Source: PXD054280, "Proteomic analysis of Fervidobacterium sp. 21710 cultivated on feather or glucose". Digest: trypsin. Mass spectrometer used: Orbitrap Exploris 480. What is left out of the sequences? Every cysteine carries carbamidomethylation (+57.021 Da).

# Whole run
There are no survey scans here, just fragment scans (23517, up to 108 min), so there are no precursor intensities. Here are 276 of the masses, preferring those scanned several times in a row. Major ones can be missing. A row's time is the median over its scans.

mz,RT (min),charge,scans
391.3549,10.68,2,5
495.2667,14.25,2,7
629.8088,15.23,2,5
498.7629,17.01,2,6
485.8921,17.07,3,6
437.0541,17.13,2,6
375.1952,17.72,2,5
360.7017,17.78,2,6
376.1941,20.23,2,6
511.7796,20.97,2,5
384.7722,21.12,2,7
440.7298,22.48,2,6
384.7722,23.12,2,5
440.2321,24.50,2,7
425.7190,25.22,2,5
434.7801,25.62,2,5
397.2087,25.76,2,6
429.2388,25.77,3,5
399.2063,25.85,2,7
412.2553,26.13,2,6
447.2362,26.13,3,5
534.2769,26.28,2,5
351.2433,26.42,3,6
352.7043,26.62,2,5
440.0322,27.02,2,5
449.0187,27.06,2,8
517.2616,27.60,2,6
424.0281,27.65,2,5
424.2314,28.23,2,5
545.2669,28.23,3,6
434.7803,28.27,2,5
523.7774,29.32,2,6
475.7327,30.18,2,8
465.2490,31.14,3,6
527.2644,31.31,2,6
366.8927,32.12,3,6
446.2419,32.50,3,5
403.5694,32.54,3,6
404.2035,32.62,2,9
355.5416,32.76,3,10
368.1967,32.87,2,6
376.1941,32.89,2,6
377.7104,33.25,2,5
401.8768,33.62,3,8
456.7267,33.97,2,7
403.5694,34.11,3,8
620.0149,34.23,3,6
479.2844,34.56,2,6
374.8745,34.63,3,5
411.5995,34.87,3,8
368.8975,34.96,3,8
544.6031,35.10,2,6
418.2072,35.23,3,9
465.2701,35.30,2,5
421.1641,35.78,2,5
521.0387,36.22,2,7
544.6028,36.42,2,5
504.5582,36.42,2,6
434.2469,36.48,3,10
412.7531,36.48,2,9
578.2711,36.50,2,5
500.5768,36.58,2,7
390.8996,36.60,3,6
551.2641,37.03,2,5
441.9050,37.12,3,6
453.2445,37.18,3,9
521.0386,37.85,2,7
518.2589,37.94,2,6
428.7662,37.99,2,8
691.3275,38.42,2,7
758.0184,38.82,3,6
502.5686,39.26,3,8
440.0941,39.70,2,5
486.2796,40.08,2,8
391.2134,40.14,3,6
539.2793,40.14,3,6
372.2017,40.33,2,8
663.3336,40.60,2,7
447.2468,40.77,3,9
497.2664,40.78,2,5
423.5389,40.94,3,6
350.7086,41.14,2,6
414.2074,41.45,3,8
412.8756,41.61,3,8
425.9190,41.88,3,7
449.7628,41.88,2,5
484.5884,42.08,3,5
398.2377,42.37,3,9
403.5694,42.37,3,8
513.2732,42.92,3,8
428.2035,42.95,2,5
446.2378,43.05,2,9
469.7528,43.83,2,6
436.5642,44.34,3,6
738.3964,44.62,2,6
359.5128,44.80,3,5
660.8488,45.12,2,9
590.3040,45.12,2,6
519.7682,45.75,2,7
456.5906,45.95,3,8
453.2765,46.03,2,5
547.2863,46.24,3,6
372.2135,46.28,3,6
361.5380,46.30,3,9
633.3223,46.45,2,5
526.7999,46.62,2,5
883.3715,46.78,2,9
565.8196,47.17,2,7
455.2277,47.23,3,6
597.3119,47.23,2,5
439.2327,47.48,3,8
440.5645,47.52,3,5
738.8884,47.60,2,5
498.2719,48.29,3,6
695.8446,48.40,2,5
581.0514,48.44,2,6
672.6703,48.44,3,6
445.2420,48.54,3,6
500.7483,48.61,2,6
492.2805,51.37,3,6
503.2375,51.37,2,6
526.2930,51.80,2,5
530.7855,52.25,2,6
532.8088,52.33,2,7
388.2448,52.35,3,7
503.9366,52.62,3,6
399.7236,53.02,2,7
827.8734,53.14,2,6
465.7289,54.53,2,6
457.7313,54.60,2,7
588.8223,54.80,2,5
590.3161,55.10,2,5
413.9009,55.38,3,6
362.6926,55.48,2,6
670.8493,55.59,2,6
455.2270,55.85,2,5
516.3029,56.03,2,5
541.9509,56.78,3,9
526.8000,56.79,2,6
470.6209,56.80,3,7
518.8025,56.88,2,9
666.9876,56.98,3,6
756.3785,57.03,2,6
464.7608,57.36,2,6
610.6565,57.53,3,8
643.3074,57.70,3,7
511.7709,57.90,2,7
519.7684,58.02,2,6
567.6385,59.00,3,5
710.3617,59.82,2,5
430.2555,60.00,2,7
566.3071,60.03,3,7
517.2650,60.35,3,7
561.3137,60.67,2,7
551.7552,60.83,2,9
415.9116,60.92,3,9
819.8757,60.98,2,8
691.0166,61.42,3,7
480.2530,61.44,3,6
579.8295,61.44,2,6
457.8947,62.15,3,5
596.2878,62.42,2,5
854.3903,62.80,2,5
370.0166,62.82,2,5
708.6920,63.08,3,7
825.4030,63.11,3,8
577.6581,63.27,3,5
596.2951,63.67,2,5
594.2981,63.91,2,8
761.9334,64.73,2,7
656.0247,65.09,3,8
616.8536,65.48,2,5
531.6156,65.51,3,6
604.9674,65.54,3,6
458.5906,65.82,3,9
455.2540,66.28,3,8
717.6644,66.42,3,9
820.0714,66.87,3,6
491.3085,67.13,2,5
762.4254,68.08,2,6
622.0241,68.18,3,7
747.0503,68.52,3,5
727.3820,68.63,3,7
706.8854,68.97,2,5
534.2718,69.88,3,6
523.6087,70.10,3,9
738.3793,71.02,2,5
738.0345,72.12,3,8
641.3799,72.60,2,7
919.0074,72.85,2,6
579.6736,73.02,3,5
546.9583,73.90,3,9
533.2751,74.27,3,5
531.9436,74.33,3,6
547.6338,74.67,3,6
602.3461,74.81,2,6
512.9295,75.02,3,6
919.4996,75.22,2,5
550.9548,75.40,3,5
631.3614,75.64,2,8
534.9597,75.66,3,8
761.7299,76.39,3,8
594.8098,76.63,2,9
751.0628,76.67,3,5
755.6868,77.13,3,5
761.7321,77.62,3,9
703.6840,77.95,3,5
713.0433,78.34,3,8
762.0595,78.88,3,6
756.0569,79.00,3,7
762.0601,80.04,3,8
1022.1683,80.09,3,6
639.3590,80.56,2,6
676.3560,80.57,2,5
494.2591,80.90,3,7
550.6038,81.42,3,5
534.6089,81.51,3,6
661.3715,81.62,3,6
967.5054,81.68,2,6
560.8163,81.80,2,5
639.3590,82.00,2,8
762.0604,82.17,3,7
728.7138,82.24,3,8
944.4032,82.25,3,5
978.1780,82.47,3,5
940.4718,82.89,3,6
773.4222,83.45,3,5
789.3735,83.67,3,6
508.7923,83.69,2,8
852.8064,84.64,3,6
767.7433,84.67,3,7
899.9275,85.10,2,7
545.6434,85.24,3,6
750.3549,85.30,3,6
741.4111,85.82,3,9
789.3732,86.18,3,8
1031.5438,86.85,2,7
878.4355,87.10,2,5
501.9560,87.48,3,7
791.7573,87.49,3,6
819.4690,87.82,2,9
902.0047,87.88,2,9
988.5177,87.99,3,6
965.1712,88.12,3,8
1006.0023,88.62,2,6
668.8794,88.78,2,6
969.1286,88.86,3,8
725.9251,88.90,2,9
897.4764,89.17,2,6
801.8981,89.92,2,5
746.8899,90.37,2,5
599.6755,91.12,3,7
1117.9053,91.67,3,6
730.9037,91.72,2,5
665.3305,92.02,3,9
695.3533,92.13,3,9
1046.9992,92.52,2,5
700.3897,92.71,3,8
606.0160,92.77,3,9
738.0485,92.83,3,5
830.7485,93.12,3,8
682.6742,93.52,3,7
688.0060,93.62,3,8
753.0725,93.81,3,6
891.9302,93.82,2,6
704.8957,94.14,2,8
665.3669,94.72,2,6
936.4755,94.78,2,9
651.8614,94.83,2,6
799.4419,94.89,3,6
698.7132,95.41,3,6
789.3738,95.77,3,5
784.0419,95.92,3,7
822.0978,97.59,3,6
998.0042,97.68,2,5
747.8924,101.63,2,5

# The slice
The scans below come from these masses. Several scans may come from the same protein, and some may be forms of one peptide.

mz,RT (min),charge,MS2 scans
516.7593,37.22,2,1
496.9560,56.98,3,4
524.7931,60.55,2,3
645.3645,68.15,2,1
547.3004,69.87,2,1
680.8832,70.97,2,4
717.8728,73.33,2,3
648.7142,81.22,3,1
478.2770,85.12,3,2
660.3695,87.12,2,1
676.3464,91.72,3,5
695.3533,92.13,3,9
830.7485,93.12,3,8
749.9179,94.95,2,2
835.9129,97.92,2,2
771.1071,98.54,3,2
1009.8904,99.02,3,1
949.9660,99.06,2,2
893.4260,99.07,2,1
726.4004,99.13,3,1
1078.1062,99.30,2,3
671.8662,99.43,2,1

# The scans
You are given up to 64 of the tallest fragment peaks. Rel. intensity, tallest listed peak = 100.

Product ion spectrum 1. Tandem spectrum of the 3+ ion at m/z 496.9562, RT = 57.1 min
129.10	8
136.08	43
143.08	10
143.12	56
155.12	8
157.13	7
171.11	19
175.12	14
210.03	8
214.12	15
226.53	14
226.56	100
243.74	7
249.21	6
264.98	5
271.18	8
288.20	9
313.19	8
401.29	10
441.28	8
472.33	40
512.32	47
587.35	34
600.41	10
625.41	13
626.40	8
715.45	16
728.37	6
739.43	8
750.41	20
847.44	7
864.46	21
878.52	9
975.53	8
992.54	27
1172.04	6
Explained peaks:
m/z 175.12: y1
m/z 288.20: y2
m/z 401.29: y3
m/z 472.33: y4
m/z 587.35: y5
m/z 750.41: y6
m/z 864.46: y7
m/z 441.28: b5
m/z 512.32: b6
m/z 625.41: b7
m/z 271.18: y2-NH3
m/z 847.44: y7-NH3
m/z 143.08: internal-AA
m/z 143.12: internal-AV-CO
m/z 171.11: internal-AV
m/z 214.12: internal-AAA
m/z 313.19: internal-AVAA
m/z 136.08: immonium Y
Proposed peptide: KAVAAAINYDALIR (0.99)

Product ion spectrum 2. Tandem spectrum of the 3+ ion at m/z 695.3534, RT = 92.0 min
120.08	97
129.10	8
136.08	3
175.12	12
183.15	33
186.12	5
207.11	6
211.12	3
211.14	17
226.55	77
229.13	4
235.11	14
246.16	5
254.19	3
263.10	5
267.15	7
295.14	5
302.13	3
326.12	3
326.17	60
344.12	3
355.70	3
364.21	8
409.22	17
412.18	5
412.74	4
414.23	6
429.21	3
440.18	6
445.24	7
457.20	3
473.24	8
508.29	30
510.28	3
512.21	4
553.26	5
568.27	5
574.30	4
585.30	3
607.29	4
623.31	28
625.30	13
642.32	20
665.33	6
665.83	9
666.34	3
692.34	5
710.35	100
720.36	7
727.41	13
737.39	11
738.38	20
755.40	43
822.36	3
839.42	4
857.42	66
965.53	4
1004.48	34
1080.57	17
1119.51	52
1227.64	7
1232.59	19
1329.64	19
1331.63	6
Explained peaks:
m/z 175.12: y1
m/z 246.16: y2
m/z 409.22: y3
m/z 508.29: y4
m/z 623.31: y5
m/z 710.35: y6
m/z 857.42: y7
m/z 429.21: y7++
m/z 1004.48: y8
m/z 1119.51: y9
m/z 1232.59: y10
m/z 1329.64: y11
m/z 665.33: y11++
m/z 186.12: b2
m/z 414.23: b4
m/z 585.30: b6
m/z 642.32: b7
m/z 755.40: b8
m/z 965.53: b10
m/z 1080.57: b11
m/z 1227.64: b12
m/z 229.13: y2-NH3
m/z 692.34: y6-H2O
m/z 568.27: b6-NH3
m/z 625.30: b7-NH3
m/z 737.39: b8-H2O
m/z 738.38: b8-NH3
m/z 727.41: a8
m/z 183.15: internal-IP-CO
m/z 207.11: internal-FS-CO
m/z 211.14: internal-IP
m/z 235.11: internal-FS
m/z 263.10: internal-DF
m/z 267.15: internal-FF-CO
m/z 295.14: internal-FF
m/z 302.13: internal-SDV
m/z 326.17: internal-PLD
m/z 344.12: internal-DGNG
m/z 473.24: internal-PLDF
m/z 120.08: immonium F
m/z 136.08: immonium Y
m/z 665.83: y11++ M+1
Proposed peptide: GKLDGNGIPLDFFSDVYAR (0.99)

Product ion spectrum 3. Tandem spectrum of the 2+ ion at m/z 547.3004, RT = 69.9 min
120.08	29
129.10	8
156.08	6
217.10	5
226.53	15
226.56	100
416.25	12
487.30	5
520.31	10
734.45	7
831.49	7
Explained peaks:
m/z 520.31: y4
m/z 734.45: y6
m/z 831.49: y7
m/z 416.25: y7++
m/z 129.10: y1-H2O
m/z 120.08: immonium F
Proposed peptide: FDPTLPLYK (0.90)

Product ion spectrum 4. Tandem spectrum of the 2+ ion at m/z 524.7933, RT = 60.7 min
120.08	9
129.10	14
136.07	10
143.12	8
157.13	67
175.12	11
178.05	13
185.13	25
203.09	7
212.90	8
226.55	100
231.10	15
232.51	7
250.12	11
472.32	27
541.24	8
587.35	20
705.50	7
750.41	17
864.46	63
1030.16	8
Compared with scan 1, the neutral mass is about 440.27 Da lighter. Shared peaks include that scan's y1, y4, y5, y6 and y7. Moved by the same mass: that scan's b7 to 185.13 (b2 here).
Explained peaks:
m/z 175.12: y1
m/z 472.32: y4
m/z 587.35: y5
m/z 750.41: y6
m/z 864.46: y7
m/z 185.13: b2
m/z 157.13: a2
m/z 136.07: immonium Y
Proposed peptide: AINYDALIR (0.99)

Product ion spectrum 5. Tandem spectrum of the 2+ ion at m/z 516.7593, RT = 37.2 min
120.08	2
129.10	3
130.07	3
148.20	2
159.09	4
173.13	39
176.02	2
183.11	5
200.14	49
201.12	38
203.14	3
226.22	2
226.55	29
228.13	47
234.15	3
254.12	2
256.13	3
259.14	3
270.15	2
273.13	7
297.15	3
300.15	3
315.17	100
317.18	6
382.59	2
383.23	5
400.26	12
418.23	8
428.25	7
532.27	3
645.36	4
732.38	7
Explained peaks:
m/z 234.15: y2
m/z 418.23: y4
m/z 532.27: y5
m/z 645.36: y6
m/z 732.38: y7
m/z 129.10: y1-H2O
m/z 273.13: a2
m/z 159.09: immonium W
Proposed peptide: NWSINPSSK (0.85)

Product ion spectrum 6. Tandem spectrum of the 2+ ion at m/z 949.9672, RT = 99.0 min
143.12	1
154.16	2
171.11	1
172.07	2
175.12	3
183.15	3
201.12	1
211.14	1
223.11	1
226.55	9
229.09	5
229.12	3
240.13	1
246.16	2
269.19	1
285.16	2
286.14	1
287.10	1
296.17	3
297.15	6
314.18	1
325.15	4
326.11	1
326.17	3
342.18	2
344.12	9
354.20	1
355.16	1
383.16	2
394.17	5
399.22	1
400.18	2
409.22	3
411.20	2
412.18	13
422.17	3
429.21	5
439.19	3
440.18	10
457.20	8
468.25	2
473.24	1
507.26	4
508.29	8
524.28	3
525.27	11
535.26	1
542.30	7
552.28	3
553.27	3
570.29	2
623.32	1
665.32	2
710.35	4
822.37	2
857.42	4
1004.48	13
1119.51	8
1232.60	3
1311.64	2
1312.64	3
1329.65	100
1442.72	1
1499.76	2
Against scan 2, the neutral mass is about 185.12 Da lighter. Shared peaks include that scan's y5, y6, y7, y8, y9, y10, y11 and y11++. Moved by the same mass: that scan's b4 to 229.12 (b2 here), b6 to 400.18 (b4 here), b7 to 457.20 (b5 here), b8 to 570.29 (b6 here).
Explained peaks:
m/z 175.12: y1
m/z 246.16: y2
m/z 409.22: y3
m/z 508.29: y4
m/z 623.32: y5
m/z 710.35: y6
m/z 857.42: y7
m/z 1004.48: y8
m/z 1119.51: y9
m/z 1232.60: y10
m/z 1329.65: y11
m/z 665.32: y11++
m/z 1442.72: y12
m/z 1499.76: y13
m/z 229.12: b2
m/z 286.14: b3
m/z 400.18: b4
m/z 457.20: b5
m/z 570.29: b6
m/z 1311.64: y11-H2O
m/z 1312.64: y11-NH3
m/z 383.16: b4-NH3
m/z 439.19: b5-H2O
m/z 440.18: b5-NH3
m/z 552.28: b6-H2O
m/z 553.27: b6-NH3
m/z 201.12: a2
m/z 429.21: a5
m/z 542.30: a6
m/z 143.12: internal-GI-CO
m/z 171.11: internal-GI
m/z 172.07: internal-GN
m/z 183.15: internal-IP-CO
m/z 211.14: internal-IP
m/z 229.09: internal-GNG
m/z 285.16: internal-NGI
m/z 287.10: internal-DGN
m/z 326.17: internal-PLD
m/z 342.18: internal-GNGI
m/z 344.12: internal-DGNG
m/z 473.24: internal-PLDF
Proposed peptide: LDGNGIPLDFFSDVYAR (0.99)

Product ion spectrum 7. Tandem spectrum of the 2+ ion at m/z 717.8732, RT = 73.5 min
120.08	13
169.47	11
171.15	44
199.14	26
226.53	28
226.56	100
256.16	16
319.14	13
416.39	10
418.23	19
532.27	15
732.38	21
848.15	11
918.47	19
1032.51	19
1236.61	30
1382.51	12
Relative to scan 5, this peptide measures about 402.23 Da heavier. Shared peaks include that scan's y4, y5 and y7.
Explained peaks:
m/z 418.23: y4
m/z 532.27: y5
m/z 732.38: y7
m/z 918.47: y8
m/z 1032.51: y9
m/z 1236.61: y11
m/z 199.14: b2
m/z 256.16: b3
m/z 171.15: a2
m/z 319.14: internal-GFN
m/z 120.08: immonium F
Proposed peptide: VVGFNWSINPSSK (0.99)

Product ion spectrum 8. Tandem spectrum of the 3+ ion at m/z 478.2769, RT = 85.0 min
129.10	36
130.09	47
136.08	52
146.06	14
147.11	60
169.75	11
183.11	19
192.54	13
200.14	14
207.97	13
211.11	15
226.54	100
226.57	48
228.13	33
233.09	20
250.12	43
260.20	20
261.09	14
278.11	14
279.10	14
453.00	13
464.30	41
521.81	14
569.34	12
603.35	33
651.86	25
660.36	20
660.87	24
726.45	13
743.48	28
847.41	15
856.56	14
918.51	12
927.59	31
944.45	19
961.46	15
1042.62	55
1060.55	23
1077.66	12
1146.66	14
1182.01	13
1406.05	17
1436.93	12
Explained peaks:
m/z 147.11: y1
m/z 260.20: y2
m/z 743.48: y6
m/z 856.56: y7
m/z 927.59: y8
m/z 464.30: y8++
m/z 1042.62: y9
m/z 521.81: y9++
m/z 603.35: y10++
m/z 660.36: y11++
m/z 228.13: b2
m/z 129.10: y1-H2O
m/z 130.09: y1-NH3
m/z 726.45: y6-NH3
m/z 651.86: y11-NH3++
m/z 211.11: b2-NH3
m/z 200.14: a2
m/z 250.12: internal-NY-CO
m/z 278.11: internal-NY
m/z 279.10: internal-YD
m/z 136.08: immonium Y
Proposed peptide: INYDALIRDVLK (0.99)

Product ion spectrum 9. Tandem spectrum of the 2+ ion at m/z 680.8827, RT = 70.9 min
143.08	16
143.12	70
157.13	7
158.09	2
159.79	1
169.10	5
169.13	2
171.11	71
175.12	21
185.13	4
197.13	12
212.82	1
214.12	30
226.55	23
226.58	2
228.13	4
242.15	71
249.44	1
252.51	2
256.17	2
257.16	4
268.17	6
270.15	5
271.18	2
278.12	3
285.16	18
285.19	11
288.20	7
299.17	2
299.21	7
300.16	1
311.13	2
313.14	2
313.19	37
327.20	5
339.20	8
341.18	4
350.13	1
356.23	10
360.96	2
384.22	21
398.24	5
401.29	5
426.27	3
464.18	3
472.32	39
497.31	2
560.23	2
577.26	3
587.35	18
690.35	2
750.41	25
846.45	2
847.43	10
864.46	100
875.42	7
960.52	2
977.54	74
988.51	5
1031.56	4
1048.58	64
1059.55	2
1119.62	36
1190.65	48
Against scan 1, this peptide measures about 128.10 Da lighter. The peaks in common include scan 1's y1, y2, y3, y4, y5, y6 and y7. Moved by the same mass: that scan's b5 to 313.19 (b4 here), b6 to 384.22 (b5 here), b7 to 497.31 (b6 here).
Explained peaks:
m/z 175.12: y1
m/z 288.20: y2
m/z 401.29: y3
m/z 472.32: y4
m/z 587.35: y5
m/z 750.41: y6
m/z 864.46: y7
m/z 977.54: y8
m/z 1048.58: y9
m/z 1119.62: y10
m/z 1190.65: y11
m/z 171.11: b2
m/z 242.15: b3
m/z 313.19: b4
m/z 384.22: b5
m/z 497.31: b6
m/z 158.09: y1-NH3
m/z 271.18: y2-NH3
m/z 846.45: y7-H2O
m/z 847.43: y7-NH3
m/z 960.52: y8-NH3
m/z 1031.56: y9-NH3
m/z 143.12: a2
m/z 285.19: a4
m/z 356.23: a5
m/z 143.08: internal-AA
m/z 157.13: internal-AI-CO
m/z 185.13: internal-AI
m/z 214.12: internal-AAA
m/z 228.13: internal-IN
m/z 256.17: internal-AAI
m/z 278.12: internal-NY
m/z 299.17: internal-AIN
m/z 300.16: internal-DAL
m/z 327.20: internal-AAAI
m/z 350.13: internal-YDA
m/z 464.18: internal-NYDA
Proposed peptide: AVAAAINYDALIR (0.99)

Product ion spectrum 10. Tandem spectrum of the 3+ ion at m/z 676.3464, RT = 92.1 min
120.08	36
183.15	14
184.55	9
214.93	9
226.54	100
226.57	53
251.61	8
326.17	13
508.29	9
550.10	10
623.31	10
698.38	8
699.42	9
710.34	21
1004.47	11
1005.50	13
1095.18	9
Compared with scan 2, the neutral mass is about 57.02 Da lighter. Recurring here: that scan's y4, y5, y6 and y8. Shifted by that mass: scan 2's b8 to 698.38 (b7 here).
Explained peaks:
m/z 508.29: y4
m/z 623.31: y5
m/z 710.34: y6
m/z 1004.47: y8
m/z 698.38: b7
m/z 326.17: internal-PLD
m/z 120.08: immonium F
Proposed peptide: KLDGNGIPLDFFSDVYAR (0.90)

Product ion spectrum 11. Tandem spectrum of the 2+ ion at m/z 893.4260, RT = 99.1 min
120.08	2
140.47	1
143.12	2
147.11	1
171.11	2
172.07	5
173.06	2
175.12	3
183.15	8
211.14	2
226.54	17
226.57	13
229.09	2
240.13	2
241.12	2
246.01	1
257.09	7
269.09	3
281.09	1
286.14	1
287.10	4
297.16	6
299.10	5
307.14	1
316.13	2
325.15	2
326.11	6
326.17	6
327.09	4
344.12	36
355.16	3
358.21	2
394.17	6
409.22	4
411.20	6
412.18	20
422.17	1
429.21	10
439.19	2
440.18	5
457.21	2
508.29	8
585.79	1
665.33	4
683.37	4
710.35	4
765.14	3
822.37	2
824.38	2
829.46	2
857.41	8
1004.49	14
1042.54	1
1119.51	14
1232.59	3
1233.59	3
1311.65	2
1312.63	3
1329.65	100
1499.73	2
Against scan 6, this peptide measures about 113.08 Da lighter. The peaks in common include that scan's y4, y6, y7, y8, y9, y10, y11 and y11++. Moved by the same mass: scan 6's b3 to 173.06 (b2 here), b4 to 287.10 (b3 here), b5 to 344.12 (b4 here), b6 to 457.21 (b5 here).
Explained peaks:
m/z 175.12: y1
m/z 409.22: y3
m/z 508.29: y4
m/z 710.35: y6
m/z 857.41: y7
m/z 1004.49: y8
m/z 1119.51: y9
m/z 1232.59: y10
m/z 1329.65: y11
m/z 665.33: y11++
m/z 173.06: b2
m/z 287.10: b3
m/z 344.12: b4
m/z 457.21: b5
m/z 1311.65: y11-H2O
m/z 1312.63: y11-NH3
m/z 269.09: b3-H2O
m/z 326.11: b4-H2O
m/z 327.09: b4-NH3
m/z 439.19: b5-H2O
m/z 440.18: b5-NH3
m/z 316.13: a4
m/z 429.21: a5
m/z 143.12: internal-GI-CO
m/z 171.11: internal-GI
m/z 172.07: internal-GN
m/z 183.15: internal-IP-CO
m/z 211.14: internal-IP
m/z 229.09: internal-GNG
m/z 326.17: internal-PLD
m/z 120.08: immonium F
m/z 1233.59: y10 M+1
Proposed peptide: DGNGIPLDFFSDVYAR (0.99)

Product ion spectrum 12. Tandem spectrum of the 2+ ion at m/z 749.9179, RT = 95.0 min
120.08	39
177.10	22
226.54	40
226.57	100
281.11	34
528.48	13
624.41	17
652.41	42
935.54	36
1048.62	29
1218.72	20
Explained peaks:
m/z 281.11: y2
m/z 652.41: b6
m/z 935.54: b9
m/z 1048.62: b10
m/z 1218.72: b12
m/z 120.08: immonium F
Proposed peptide: RIPTALPEGLLGFD (0.90)

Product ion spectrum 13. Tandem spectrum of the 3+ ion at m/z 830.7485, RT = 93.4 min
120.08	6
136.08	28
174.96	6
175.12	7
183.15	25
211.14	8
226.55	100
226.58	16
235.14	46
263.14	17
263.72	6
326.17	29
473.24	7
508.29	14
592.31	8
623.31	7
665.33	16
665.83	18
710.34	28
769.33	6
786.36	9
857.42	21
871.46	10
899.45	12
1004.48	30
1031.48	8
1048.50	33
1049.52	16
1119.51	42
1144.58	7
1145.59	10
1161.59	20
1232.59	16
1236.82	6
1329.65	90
Relative to scan 2, this peptide measures about 406.19 Da heavier. Recurring here: that scan's y5, y6, y7, y8, y9, y10, y11 and y11++. Moved by the same mass: scan 2's b2 to 592.31 (b6 here), b7 to 1048.50 (b11 here), b8 to 1161.59 (b12 here).
Explained peaks:
m/z 175.12: y1
m/z 508.29: y4
m/z 623.31: y5
m/z 710.34: y6
m/z 857.42: y7
m/z 1004.48: y8
m/z 1119.51: y9
m/z 1232.59: y10
m/z 1329.65: y11
m/z 665.33: y11++
m/z 263.14: b2
m/z 592.31: b6
m/z 1048.50: b11
m/z 1161.59: b12
m/z 1031.48: b11-NH3
m/z 1144.58: b12-NH3
m/z 235.14: a2
m/z 183.15: internal-IP-CO
m/z 211.14: internal-IP
m/z 326.17: internal-PLD
m/z 473.24: internal-PLDF
m/z 120.08: immonium F
m/z 136.08: immonium Y
m/z 665.83: y11++ M+1
Proposed peptide: YVGSGKLDGNGIPLDFFSDVYAR (0.99)

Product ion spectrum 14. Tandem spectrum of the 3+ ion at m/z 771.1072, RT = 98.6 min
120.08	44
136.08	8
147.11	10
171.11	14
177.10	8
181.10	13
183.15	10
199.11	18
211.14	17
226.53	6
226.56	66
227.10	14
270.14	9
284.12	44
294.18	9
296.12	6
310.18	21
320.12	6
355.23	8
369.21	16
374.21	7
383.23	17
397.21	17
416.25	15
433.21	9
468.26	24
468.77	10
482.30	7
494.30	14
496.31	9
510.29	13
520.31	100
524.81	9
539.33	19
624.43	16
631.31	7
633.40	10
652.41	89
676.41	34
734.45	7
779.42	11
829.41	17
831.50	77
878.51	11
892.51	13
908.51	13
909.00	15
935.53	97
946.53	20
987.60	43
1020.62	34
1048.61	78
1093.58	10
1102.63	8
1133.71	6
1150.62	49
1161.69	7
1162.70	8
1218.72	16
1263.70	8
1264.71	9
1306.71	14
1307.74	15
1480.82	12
Against scan 12, this peptide measures about 812.48 Da heavier. Shared peaks include scan 12's b6, b9, b10 and b12. Shifted by that mass: that scan's y2 to 1093.58 (y9 here).
Explained peaks:
m/z 147.11: y1
m/z 310.18: y2
m/z 520.31: y4
m/z 633.40: y5
m/z 734.45: y6
m/z 831.50: y7
m/z 416.25: y7++
m/z 946.53: y8
m/z 1093.58: y9
m/z 1150.62: y10
m/z 1263.70: y11
m/z 539.33: b5
m/z 652.41: b6
m/z 878.51: b8
m/z 935.53: b9
m/z 468.26: b9++
m/z 1048.61: b10
m/z 524.81: b10++
m/z 1161.69: b11
m/z 1218.72: b12
m/z 1480.82: b14
m/z 1020.62: a10
m/z 1133.71: a11
m/z 171.11: internal-GL
m/z 181.10: internal-PT-H2O
m/z 183.15: internal-IP-CO
m/z 199.11: internal-PT
m/z 211.14: internal-IP
m/z 227.10: internal-PE
m/z 270.14: internal-PTA
m/z 284.12: internal-PEG
m/z 320.12: internal-GFD
m/z 374.21: internal-PLY
m/z 383.23: internal-IPTA
m/z 397.21: internal-LPEG
m/z 433.21: internal-LGFD
m/z 510.29: internal-PEGLL
m/z 120.08: immonium F
m/z 136.08: immonium Y
m/z 1162.70: b11 M+1
m/z 1264.71: y11 M+1
Proposed peptide: RIPTALPEGLLGFDPTLPLYK (0.99)

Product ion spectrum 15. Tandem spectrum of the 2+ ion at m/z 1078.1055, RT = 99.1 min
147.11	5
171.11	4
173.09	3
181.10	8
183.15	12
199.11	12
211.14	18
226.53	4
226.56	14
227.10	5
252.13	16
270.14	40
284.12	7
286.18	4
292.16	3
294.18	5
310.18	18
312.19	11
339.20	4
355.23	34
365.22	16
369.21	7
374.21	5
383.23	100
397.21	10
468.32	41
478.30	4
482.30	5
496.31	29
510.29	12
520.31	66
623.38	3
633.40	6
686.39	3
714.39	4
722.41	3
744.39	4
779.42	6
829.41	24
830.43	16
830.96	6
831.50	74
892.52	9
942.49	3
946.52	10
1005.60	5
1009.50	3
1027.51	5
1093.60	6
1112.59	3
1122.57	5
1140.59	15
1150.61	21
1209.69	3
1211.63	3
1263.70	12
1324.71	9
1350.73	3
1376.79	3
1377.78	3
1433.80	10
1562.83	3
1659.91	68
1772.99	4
Compared with scan 14, the neutral mass is about 156.10 Da lighter. The peaks in common include scan 14's y2, y4, y5, y7, y8, y9, y10 and y11. Shifted by that mass: scan 14's b5 to 383.23 (b4 here), b6 to 496.31 (b5 here), b8 to 722.41 (b7 here), b9 to 779.42 (b8 here), b10 to 892.52 (b9 here).
Explained peaks:
m/z 147.11: y1
m/z 310.18: y2
m/z 520.31: y4
m/z 633.40: y5
m/z 831.50: y7
m/z 946.52: y8
m/z 1093.60: y9
m/z 1150.61: y10
m/z 1263.70: y11
m/z 1376.79: y12
m/z 1433.80: y13
m/z 1562.83: y14
m/z 1659.91: y15
m/z 1772.99: y16
m/z 211.14: b2
m/z 312.19: b3
m/z 383.23: b4
m/z 496.31: b5
m/z 722.41: b7
m/z 779.42: b8
m/z 892.52: b9
m/z 1005.60: b10
m/z 1209.69: b12
m/z 1324.71: b13
m/z 292.16: y2-H2O
m/z 294.18: b3-H2O
m/z 365.22: b4-H2O
m/z 478.30: b5-H2O
m/z 183.15: a2
m/z 355.23: a4
m/z 468.32: a5
m/z 171.11: internal-GL
m/z 173.09: internal-TA
m/z 181.10: internal-PT-H2O
m/z 199.11: internal-PT
m/z 227.10: internal-PE
m/z 252.13: internal-PTA-H2O
m/z 270.14: internal-PTA
m/z 284.12: internal-PEG
m/z 286.18: internal-TAL
m/z 374.21: internal-PLY
m/z 397.21: internal-LPEG
m/z 510.29: internal-PEGLL
Proposed peptide: IPTALPEGLLGFDPTLPLYK (0.99)

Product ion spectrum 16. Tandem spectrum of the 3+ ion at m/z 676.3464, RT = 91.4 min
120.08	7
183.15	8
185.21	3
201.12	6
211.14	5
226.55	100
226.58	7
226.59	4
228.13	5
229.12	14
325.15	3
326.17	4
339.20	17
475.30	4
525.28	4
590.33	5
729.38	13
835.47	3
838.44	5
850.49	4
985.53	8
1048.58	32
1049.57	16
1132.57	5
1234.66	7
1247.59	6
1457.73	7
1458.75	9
Relative to scan 6, the neutral mass is about 128.10 Da heavier. Shared peaks include scan 6's b2. Moved by the same mass: that scan's y6 to 838.44 (y7 here), y7 to 985.53 (y8 here), y8 to 1132.57 (y9 here), y9 to 1247.59 (y10 here), y11 to 1457.73 (y12 here).
Explained peaks:
m/z 838.44: y7
m/z 985.53: y8
m/z 1132.57: y9
m/z 1247.59: y10
m/z 1457.73: y12
m/z 729.38: y12++
m/z 229.12: b2
m/z 201.12: a2
m/z 120.08: immonium F
Proposed peptide: LDGNGIPLDFFSDVYARK (0.90)

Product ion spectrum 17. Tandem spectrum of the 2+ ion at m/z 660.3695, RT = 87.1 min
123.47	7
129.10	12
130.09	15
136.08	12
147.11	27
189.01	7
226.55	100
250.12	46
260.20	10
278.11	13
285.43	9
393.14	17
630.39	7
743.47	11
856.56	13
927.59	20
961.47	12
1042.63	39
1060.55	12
Compared with scan 8, this peptide measures about 113.08 Da lighter. Shared peaks include that scan's y1, y2, y6, y7, y8 and y9.
Explained peaks:
m/z 147.11: y1
m/z 260.20: y2
m/z 630.39: y5
m/z 743.47: y6
m/z 856.56: y7
m/z 927.59: y8
m/z 1042.63: y9
m/z 278.11: b2
m/z 393.14: b3
m/z 961.47: b8
m/z 1060.55: b9
m/z 129.10: y1-H2O
m/z 130.09: y1-NH3
m/z 250.12: a2
m/z 136.08: immonium Y
Proposed peptide: NYDALIRDVLK (0.99)

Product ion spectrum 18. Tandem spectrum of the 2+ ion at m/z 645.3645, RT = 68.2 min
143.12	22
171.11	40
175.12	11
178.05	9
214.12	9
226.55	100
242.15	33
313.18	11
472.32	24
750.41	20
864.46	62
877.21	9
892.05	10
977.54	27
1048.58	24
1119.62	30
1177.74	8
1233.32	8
Relative to scan 9, the neutral mass is about 71.04 Da lighter. Shared peaks include that scan's y1, y4, y6, y7, y8, y9 and y10. Moved by the same mass: that scan's b3 to 171.11 (b2 here), b4 to 242.15 (b3 here), b5 to 313.18 (b4 here).
Explained peaks:
m/z 175.12: y1
m/z 472.32: y4
m/z 750.41: y6
m/z 864.46: y7
m/z 977.54: y8
m/z 1048.58: y9
m/z 1119.62: y10
m/z 171.11: b2
m/z 242.15: b3
m/z 313.18: b4
m/z 143.12: a2
Proposed peptide: VAAAINYDALIR (0.99)

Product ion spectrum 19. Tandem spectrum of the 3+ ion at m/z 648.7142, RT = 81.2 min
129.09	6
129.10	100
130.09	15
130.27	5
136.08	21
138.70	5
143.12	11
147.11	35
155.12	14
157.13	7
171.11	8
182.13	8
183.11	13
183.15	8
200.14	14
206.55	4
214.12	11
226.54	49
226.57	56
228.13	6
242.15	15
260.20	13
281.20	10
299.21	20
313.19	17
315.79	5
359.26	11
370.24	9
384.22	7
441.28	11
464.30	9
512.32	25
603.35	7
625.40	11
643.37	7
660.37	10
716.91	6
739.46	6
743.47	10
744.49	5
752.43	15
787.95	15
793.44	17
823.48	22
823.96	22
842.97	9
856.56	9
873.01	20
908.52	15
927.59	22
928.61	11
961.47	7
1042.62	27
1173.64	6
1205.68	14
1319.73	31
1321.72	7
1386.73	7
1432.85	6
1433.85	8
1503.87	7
Against scan 1, this peptide measures about 455.27 Da heavier. Shared peaks include scan 1's b5, b6 and b7. Shifted by that mass: scan 1's y2 to 743.47 (y6 here), y3 to 856.56 (y7 here), y4 to 927.59 (y8 here), y5 to 1042.62 (y9 here), y6 to 1205.68 (y10 here).
Explained peaks:
m/z 147.11: y1
m/z 260.20: y2
m/z 359.26: y3
m/z 743.47: y6
m/z 856.56: y7
m/z 927.59: y8
m/z 464.30: y8++
m/z 1042.62: y9
m/z 1205.68: y10
m/z 603.35: y10++
m/z 1319.73: y11
m/z 660.37: y11++
m/z 716.91: y12++
m/z 1503.87: y13
m/z 752.43: y13++
m/z 787.95: y14++
m/z 823.48: y15++
m/z 873.01: y16++
m/z 908.52: y17++
m/z 200.14: b2
m/z 299.21: b3
m/z 370.24: b4
m/z 441.28: b5
m/z 512.32: b6
m/z 625.40: b7
m/z 739.46: b8
m/z 793.44: b15++
m/z 842.97: b16++
m/z 129.10: y1-H2O
m/z 130.09: y1-NH3
m/z 182.13: b2-H2O
m/z 183.11: b2-NH3
m/z 281.20: b3-H2O
m/z 143.12: internal-AV-CO
m/z 171.11: internal-AV
m/z 214.12: internal-AAA
m/z 228.13: internal-IN
m/z 242.15: internal-AVA
m/z 313.19: internal-AVAA
m/z 136.08: immonium Y
Proposed peptide: KAVAAAINYDALIRDVLK (0.99)

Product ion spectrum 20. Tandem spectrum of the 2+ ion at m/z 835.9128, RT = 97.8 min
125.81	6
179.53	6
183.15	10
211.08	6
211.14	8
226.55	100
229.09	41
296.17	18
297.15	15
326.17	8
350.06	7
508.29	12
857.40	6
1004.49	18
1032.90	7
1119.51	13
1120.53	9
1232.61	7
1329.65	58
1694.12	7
Compared with scan 11, the neutral mass is about 115.03 Da lighter. Shared peaks include that scan's y4, y8, y9, y10 and y11. Shifted by that mass: scan 11's b4 to 229.09 (b3 here).
Explained peaks:
m/z 508.29: y4
m/z 1004.49: y8
m/z 1119.51: y9
m/z 1232.61: y10
m/z 1329.65: y11
m/z 229.09: b3
m/z 211.08: b3-H2O
m/z 183.15: internal-IP-CO
m/z 211.14: internal-IP
m/z 326.17: internal-PLD
Proposed peptide: GNGIPLDFFSDVYAR (0.90)

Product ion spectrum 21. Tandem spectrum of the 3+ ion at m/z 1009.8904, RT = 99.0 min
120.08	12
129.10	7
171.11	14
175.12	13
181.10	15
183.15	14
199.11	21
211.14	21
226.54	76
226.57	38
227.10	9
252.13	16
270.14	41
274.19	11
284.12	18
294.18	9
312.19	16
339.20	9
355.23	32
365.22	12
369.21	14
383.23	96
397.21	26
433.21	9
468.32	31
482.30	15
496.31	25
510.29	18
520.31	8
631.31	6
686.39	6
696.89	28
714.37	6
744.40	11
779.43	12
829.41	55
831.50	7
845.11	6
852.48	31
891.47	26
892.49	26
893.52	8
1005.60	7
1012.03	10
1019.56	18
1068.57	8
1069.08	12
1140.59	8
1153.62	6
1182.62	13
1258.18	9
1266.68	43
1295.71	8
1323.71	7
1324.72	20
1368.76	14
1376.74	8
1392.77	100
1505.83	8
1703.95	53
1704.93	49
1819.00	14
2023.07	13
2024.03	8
Against scan 15, the neutral mass is about 872.45 Da heavier. Shared peaks include that scan's b2, b3, b4, b5, b8, b10 and b13. Shifted by that mass: that scan's y1 to 1019.56 (y8 here), y2 to 1182.62 (y9 here), y4 to 1392.77 (y11 here), y5 to 1505.83 (y12 here), y7 to 1703.95 (y14 here).
Explained peaks:
m/z 175.12: y1
m/z 274.19: y2
m/z 744.40: y6
m/z 891.47: y7
m/z 1019.56: y8
m/z 510.29: y8++
m/z 1182.62: y9
m/z 1295.71: y10
m/z 1392.77: y11
m/z 696.89: y11++
m/z 1505.83: y12
m/z 1703.95: y14
m/z 852.48: y14++
m/z 1819.00: y15
m/z 2023.07: y17
m/z 1012.03: y17++
m/z 1068.57: y18++
m/z 1153.62: y20++
m/z 1266.68: y22++
m/z 211.14: b2
m/z 312.19: b3
m/z 383.23: b4
m/z 496.31: b5
m/z 779.43: b8
m/z 1005.60: b10
m/z 1324.72: b13
m/z 1258.18: y22-NH3++
m/z 294.18: b3-H2O
m/z 365.22: b4-H2O
m/z 183.15: a2
m/z 355.23: a4
m/z 468.32: a5
m/z 171.11: internal-GL
m/z 181.10: internal-PT-H2O
m/z 199.11: internal-PT
m/z 227.10: internal-PE
m/z 252.13: internal-PTA-H2O
m/z 270.14: internal-PTA
m/z 284.12: internal-PEG
m/z 397.21: internal-LPEG
m/z 433.21: internal-LGFD
m/z 120.08: immonium F
m/z 1069.08: y18++ M+1
Proposed peptide: IPTALPEGLLGFDPTLPLYKFNLNEVR (0.99)

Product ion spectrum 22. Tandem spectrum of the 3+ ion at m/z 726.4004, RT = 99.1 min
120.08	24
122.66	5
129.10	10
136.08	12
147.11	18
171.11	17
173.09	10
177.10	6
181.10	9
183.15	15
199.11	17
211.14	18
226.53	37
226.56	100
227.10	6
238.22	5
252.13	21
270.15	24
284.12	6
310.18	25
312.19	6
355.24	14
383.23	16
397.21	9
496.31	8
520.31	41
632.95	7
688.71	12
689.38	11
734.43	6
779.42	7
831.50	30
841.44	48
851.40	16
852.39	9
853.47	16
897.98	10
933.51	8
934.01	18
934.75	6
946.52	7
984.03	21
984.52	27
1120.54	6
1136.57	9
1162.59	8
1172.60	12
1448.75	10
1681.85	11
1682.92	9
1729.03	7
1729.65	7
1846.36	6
Against scan 15, this peptide measures about 21.98 Da heavier. Shared peaks include that scan's b3, b4, b5, b8, y1, y2, y4 and y7. Moved by the same mass: that scan's y10 to 1172.60.
Explained peaks:
m/z 147.11: y1
m/z 310.18: y2
m/z 520.31: y4
m/z 734.43: y6
m/z 831.50: y7
m/z 1172.60: y10
m/z 1681.85: y15
m/z 841.44: y15++
m/z 897.98: y16++
m/z 933.51: y17++
m/z 984.03: y18++
m/z 688.71: y19+++
m/z 211.14: b2
m/z 312.19: b3
m/z 383.23: b4
m/z 496.31: b5
m/z 779.42: b8
m/z 129.10: y1-H2O
m/z 183.15: a2
m/z 355.24: a4
m/z 171.11: internal-GL
m/z 173.09: internal-TA
m/z 181.10: internal-PT-H2O
m/z 199.11: internal-PT
m/z 227.10: internal-PE
m/z 252.13: internal-PTA-H2O
m/z 270.15: internal-PTA
m/z 397.21: internal-LPEG
m/z 120.08: immonium F
m/z 136.08: immonium Y
Proposed peptide: IPTALPEGLLGFDPTLPLYK with a sodium ion in place of a proton (+21.982 Da); the site is not settled (0.90)

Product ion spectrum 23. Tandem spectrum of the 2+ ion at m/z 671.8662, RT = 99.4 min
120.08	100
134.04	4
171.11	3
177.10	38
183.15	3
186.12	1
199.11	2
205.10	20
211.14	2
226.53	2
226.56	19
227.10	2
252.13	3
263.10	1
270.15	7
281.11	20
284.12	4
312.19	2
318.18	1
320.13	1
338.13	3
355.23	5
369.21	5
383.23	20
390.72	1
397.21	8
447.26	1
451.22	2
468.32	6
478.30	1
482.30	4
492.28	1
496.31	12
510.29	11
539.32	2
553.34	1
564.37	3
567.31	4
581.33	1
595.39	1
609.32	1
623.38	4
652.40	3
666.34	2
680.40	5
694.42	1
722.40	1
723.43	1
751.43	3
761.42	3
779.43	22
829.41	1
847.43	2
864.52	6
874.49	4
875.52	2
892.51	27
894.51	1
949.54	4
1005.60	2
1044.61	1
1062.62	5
Against scan 12, the neutral mass is about 156.10 Da lighter. Shared peaks include that scan's y2. Moved by the same mass: that scan's b6 to 496.31 (b5 here), b9 to 779.43 (b8 here), b10 to 892.51 (b9 here), b12 to 1062.62 (b11 here).
Explained peaks:
m/z 134.04: y1
m/z 281.11: y2
m/z 338.13: y3
m/z 451.22: y4
m/z 211.14: b2
m/z 312.19: b3
m/z 383.23: b4
m/z 496.31: b5
m/z 779.43: b8
m/z 892.51: b9
m/z 1005.60: b10
m/z 1062.62: b11
m/z 263.10: y2-H2O
m/z 320.13: y3-H2O
m/z 829.41: y8-H2O
m/z 478.30: b5-H2O
m/z 761.42: b8-H2O
m/z 1044.61: b11-H2O
m/z 183.15: a2
m/z 355.23: a4
m/z 468.32: a5
m/z 751.43: a8
m/z 864.52: a9
m/z 171.11: internal-GL
m/z 177.10: internal-GF-CO
m/z 199.11: internal-PT
m/z 205.10: internal-GF
m/z 227.10: internal-PE
m/z 252.13: internal-PTA-H2O
m/z 270.15: internal-PTA
m/z 284.12: internal-PEG
m/z 318.18: internal-LGF
m/z 397.21: internal-LPEG
m/z 510.29: internal-PEGLL
m/z 567.31: internal-PEGLLG
m/z 609.32: internal-PTALPE
m/z 120.08: immonium F
Proposed peptide: IPTALPEGLLGFD (0.99)

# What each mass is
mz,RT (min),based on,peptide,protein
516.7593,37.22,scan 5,NWSINPSSK,Peptide ABC transporter substrate-binding protein (A0A172T294)
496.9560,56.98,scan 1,KAVAAAINYDALIR,Peptide ABC transporter substrate-binding protein (A0A172T294)
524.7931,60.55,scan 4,AINYDALIR,Peptide ABC transporter substrate-binding protein (A0A172T294)
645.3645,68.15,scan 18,VAAAINYDALIR,Peptide ABC transporter substrate-binding protein (A0A172T294)
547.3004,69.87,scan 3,FDPTLPLYK,Peptide ABC transporter substrate-binding protein (A0A172T294)
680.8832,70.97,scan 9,AVAAAINYDALIR,Peptide ABC transporter substrate-binding protein (A0A172T294)
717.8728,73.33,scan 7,VVGFNWSINPSSK,Peptide ABC transporter substrate-binding protein (A0A172T294)
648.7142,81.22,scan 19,KAVAAAINYDALIRDVLK,Peptide ABC transporter substrate-binding protein (A0A172T294)
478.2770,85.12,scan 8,INYDALIRDVLK,Peptide ABC transporter substrate-binding protein (A0A172T294)
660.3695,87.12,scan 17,NYDALIRDVLK,Peptide ABC transporter substrate-binding protein (A0A172T294)
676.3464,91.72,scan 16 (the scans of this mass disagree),LDGNGIPLDFFSDVYARK,Peptide ABC transporter substrate-binding protein (A0A172T294)
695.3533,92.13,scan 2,GKLDGNGIPLDFFSDVYAR,Peptide ABC transporter substrate-binding protein (A0A172T294)
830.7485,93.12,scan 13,YVGSGKLDGNGIPLDFFSDVYAR,Peptide ABC transporter substrate-binding protein (A0A172T294)
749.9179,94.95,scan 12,RIPTALPEGLLGFD,Peptide ABC transporter substrate-binding protein (A0A172T294)
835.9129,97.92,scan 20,GNGIPLDFFSDVYAR,Peptide ABC transporter substrate-binding protein (A0A172T294)
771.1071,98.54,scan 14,RIPTALPEGLLGFDPTLPLYK,Peptide ABC transporter substrate-binding protein (A0A172T294)
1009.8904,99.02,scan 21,IPTALPEGLLGFDPTLPLYKFNLNEVR,Peptide ABC transporter substrate-binding protein (A0A172T294)
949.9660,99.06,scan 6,LDGNGIPLDFFSDVYAR,Peptide ABC transporter substrate-binding protein (A0A172T294)
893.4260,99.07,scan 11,DGNGIPLDFFSDVYAR,Peptide ABC transporter substrate-binding protein (A0A172T294)
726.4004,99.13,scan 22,"IPTALPEGLLGFDPTLPLYK plus a sodium ion in place of a proton (+21.982 Da), site not determined",Peptide ABC transporter substrate-binding protein (A0A172T294)
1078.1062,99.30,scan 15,IPTALPEGLLGFDPTLPLYK,Peptide ABC transporter substrate-binding protein (A0A172T294)
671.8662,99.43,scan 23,IPTALPEGLLGFD,Peptide ABC transporter substrate-binding protein (A0A172T294)

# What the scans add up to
- Scans 1, 2, 3, 4, 5, 6, 7, 8, 9, 10, 11, 12, 13, 14, 15, 16, 17, 18, 19, 20, 21, 22 and 23: 22 peptides of Peptide ABC transporter substrate-binding protein (JM64_03080, A0A172T294, Fervidobacterium pennivorans). These scans cover residues 339-392 and 397-424 of its 615 residues.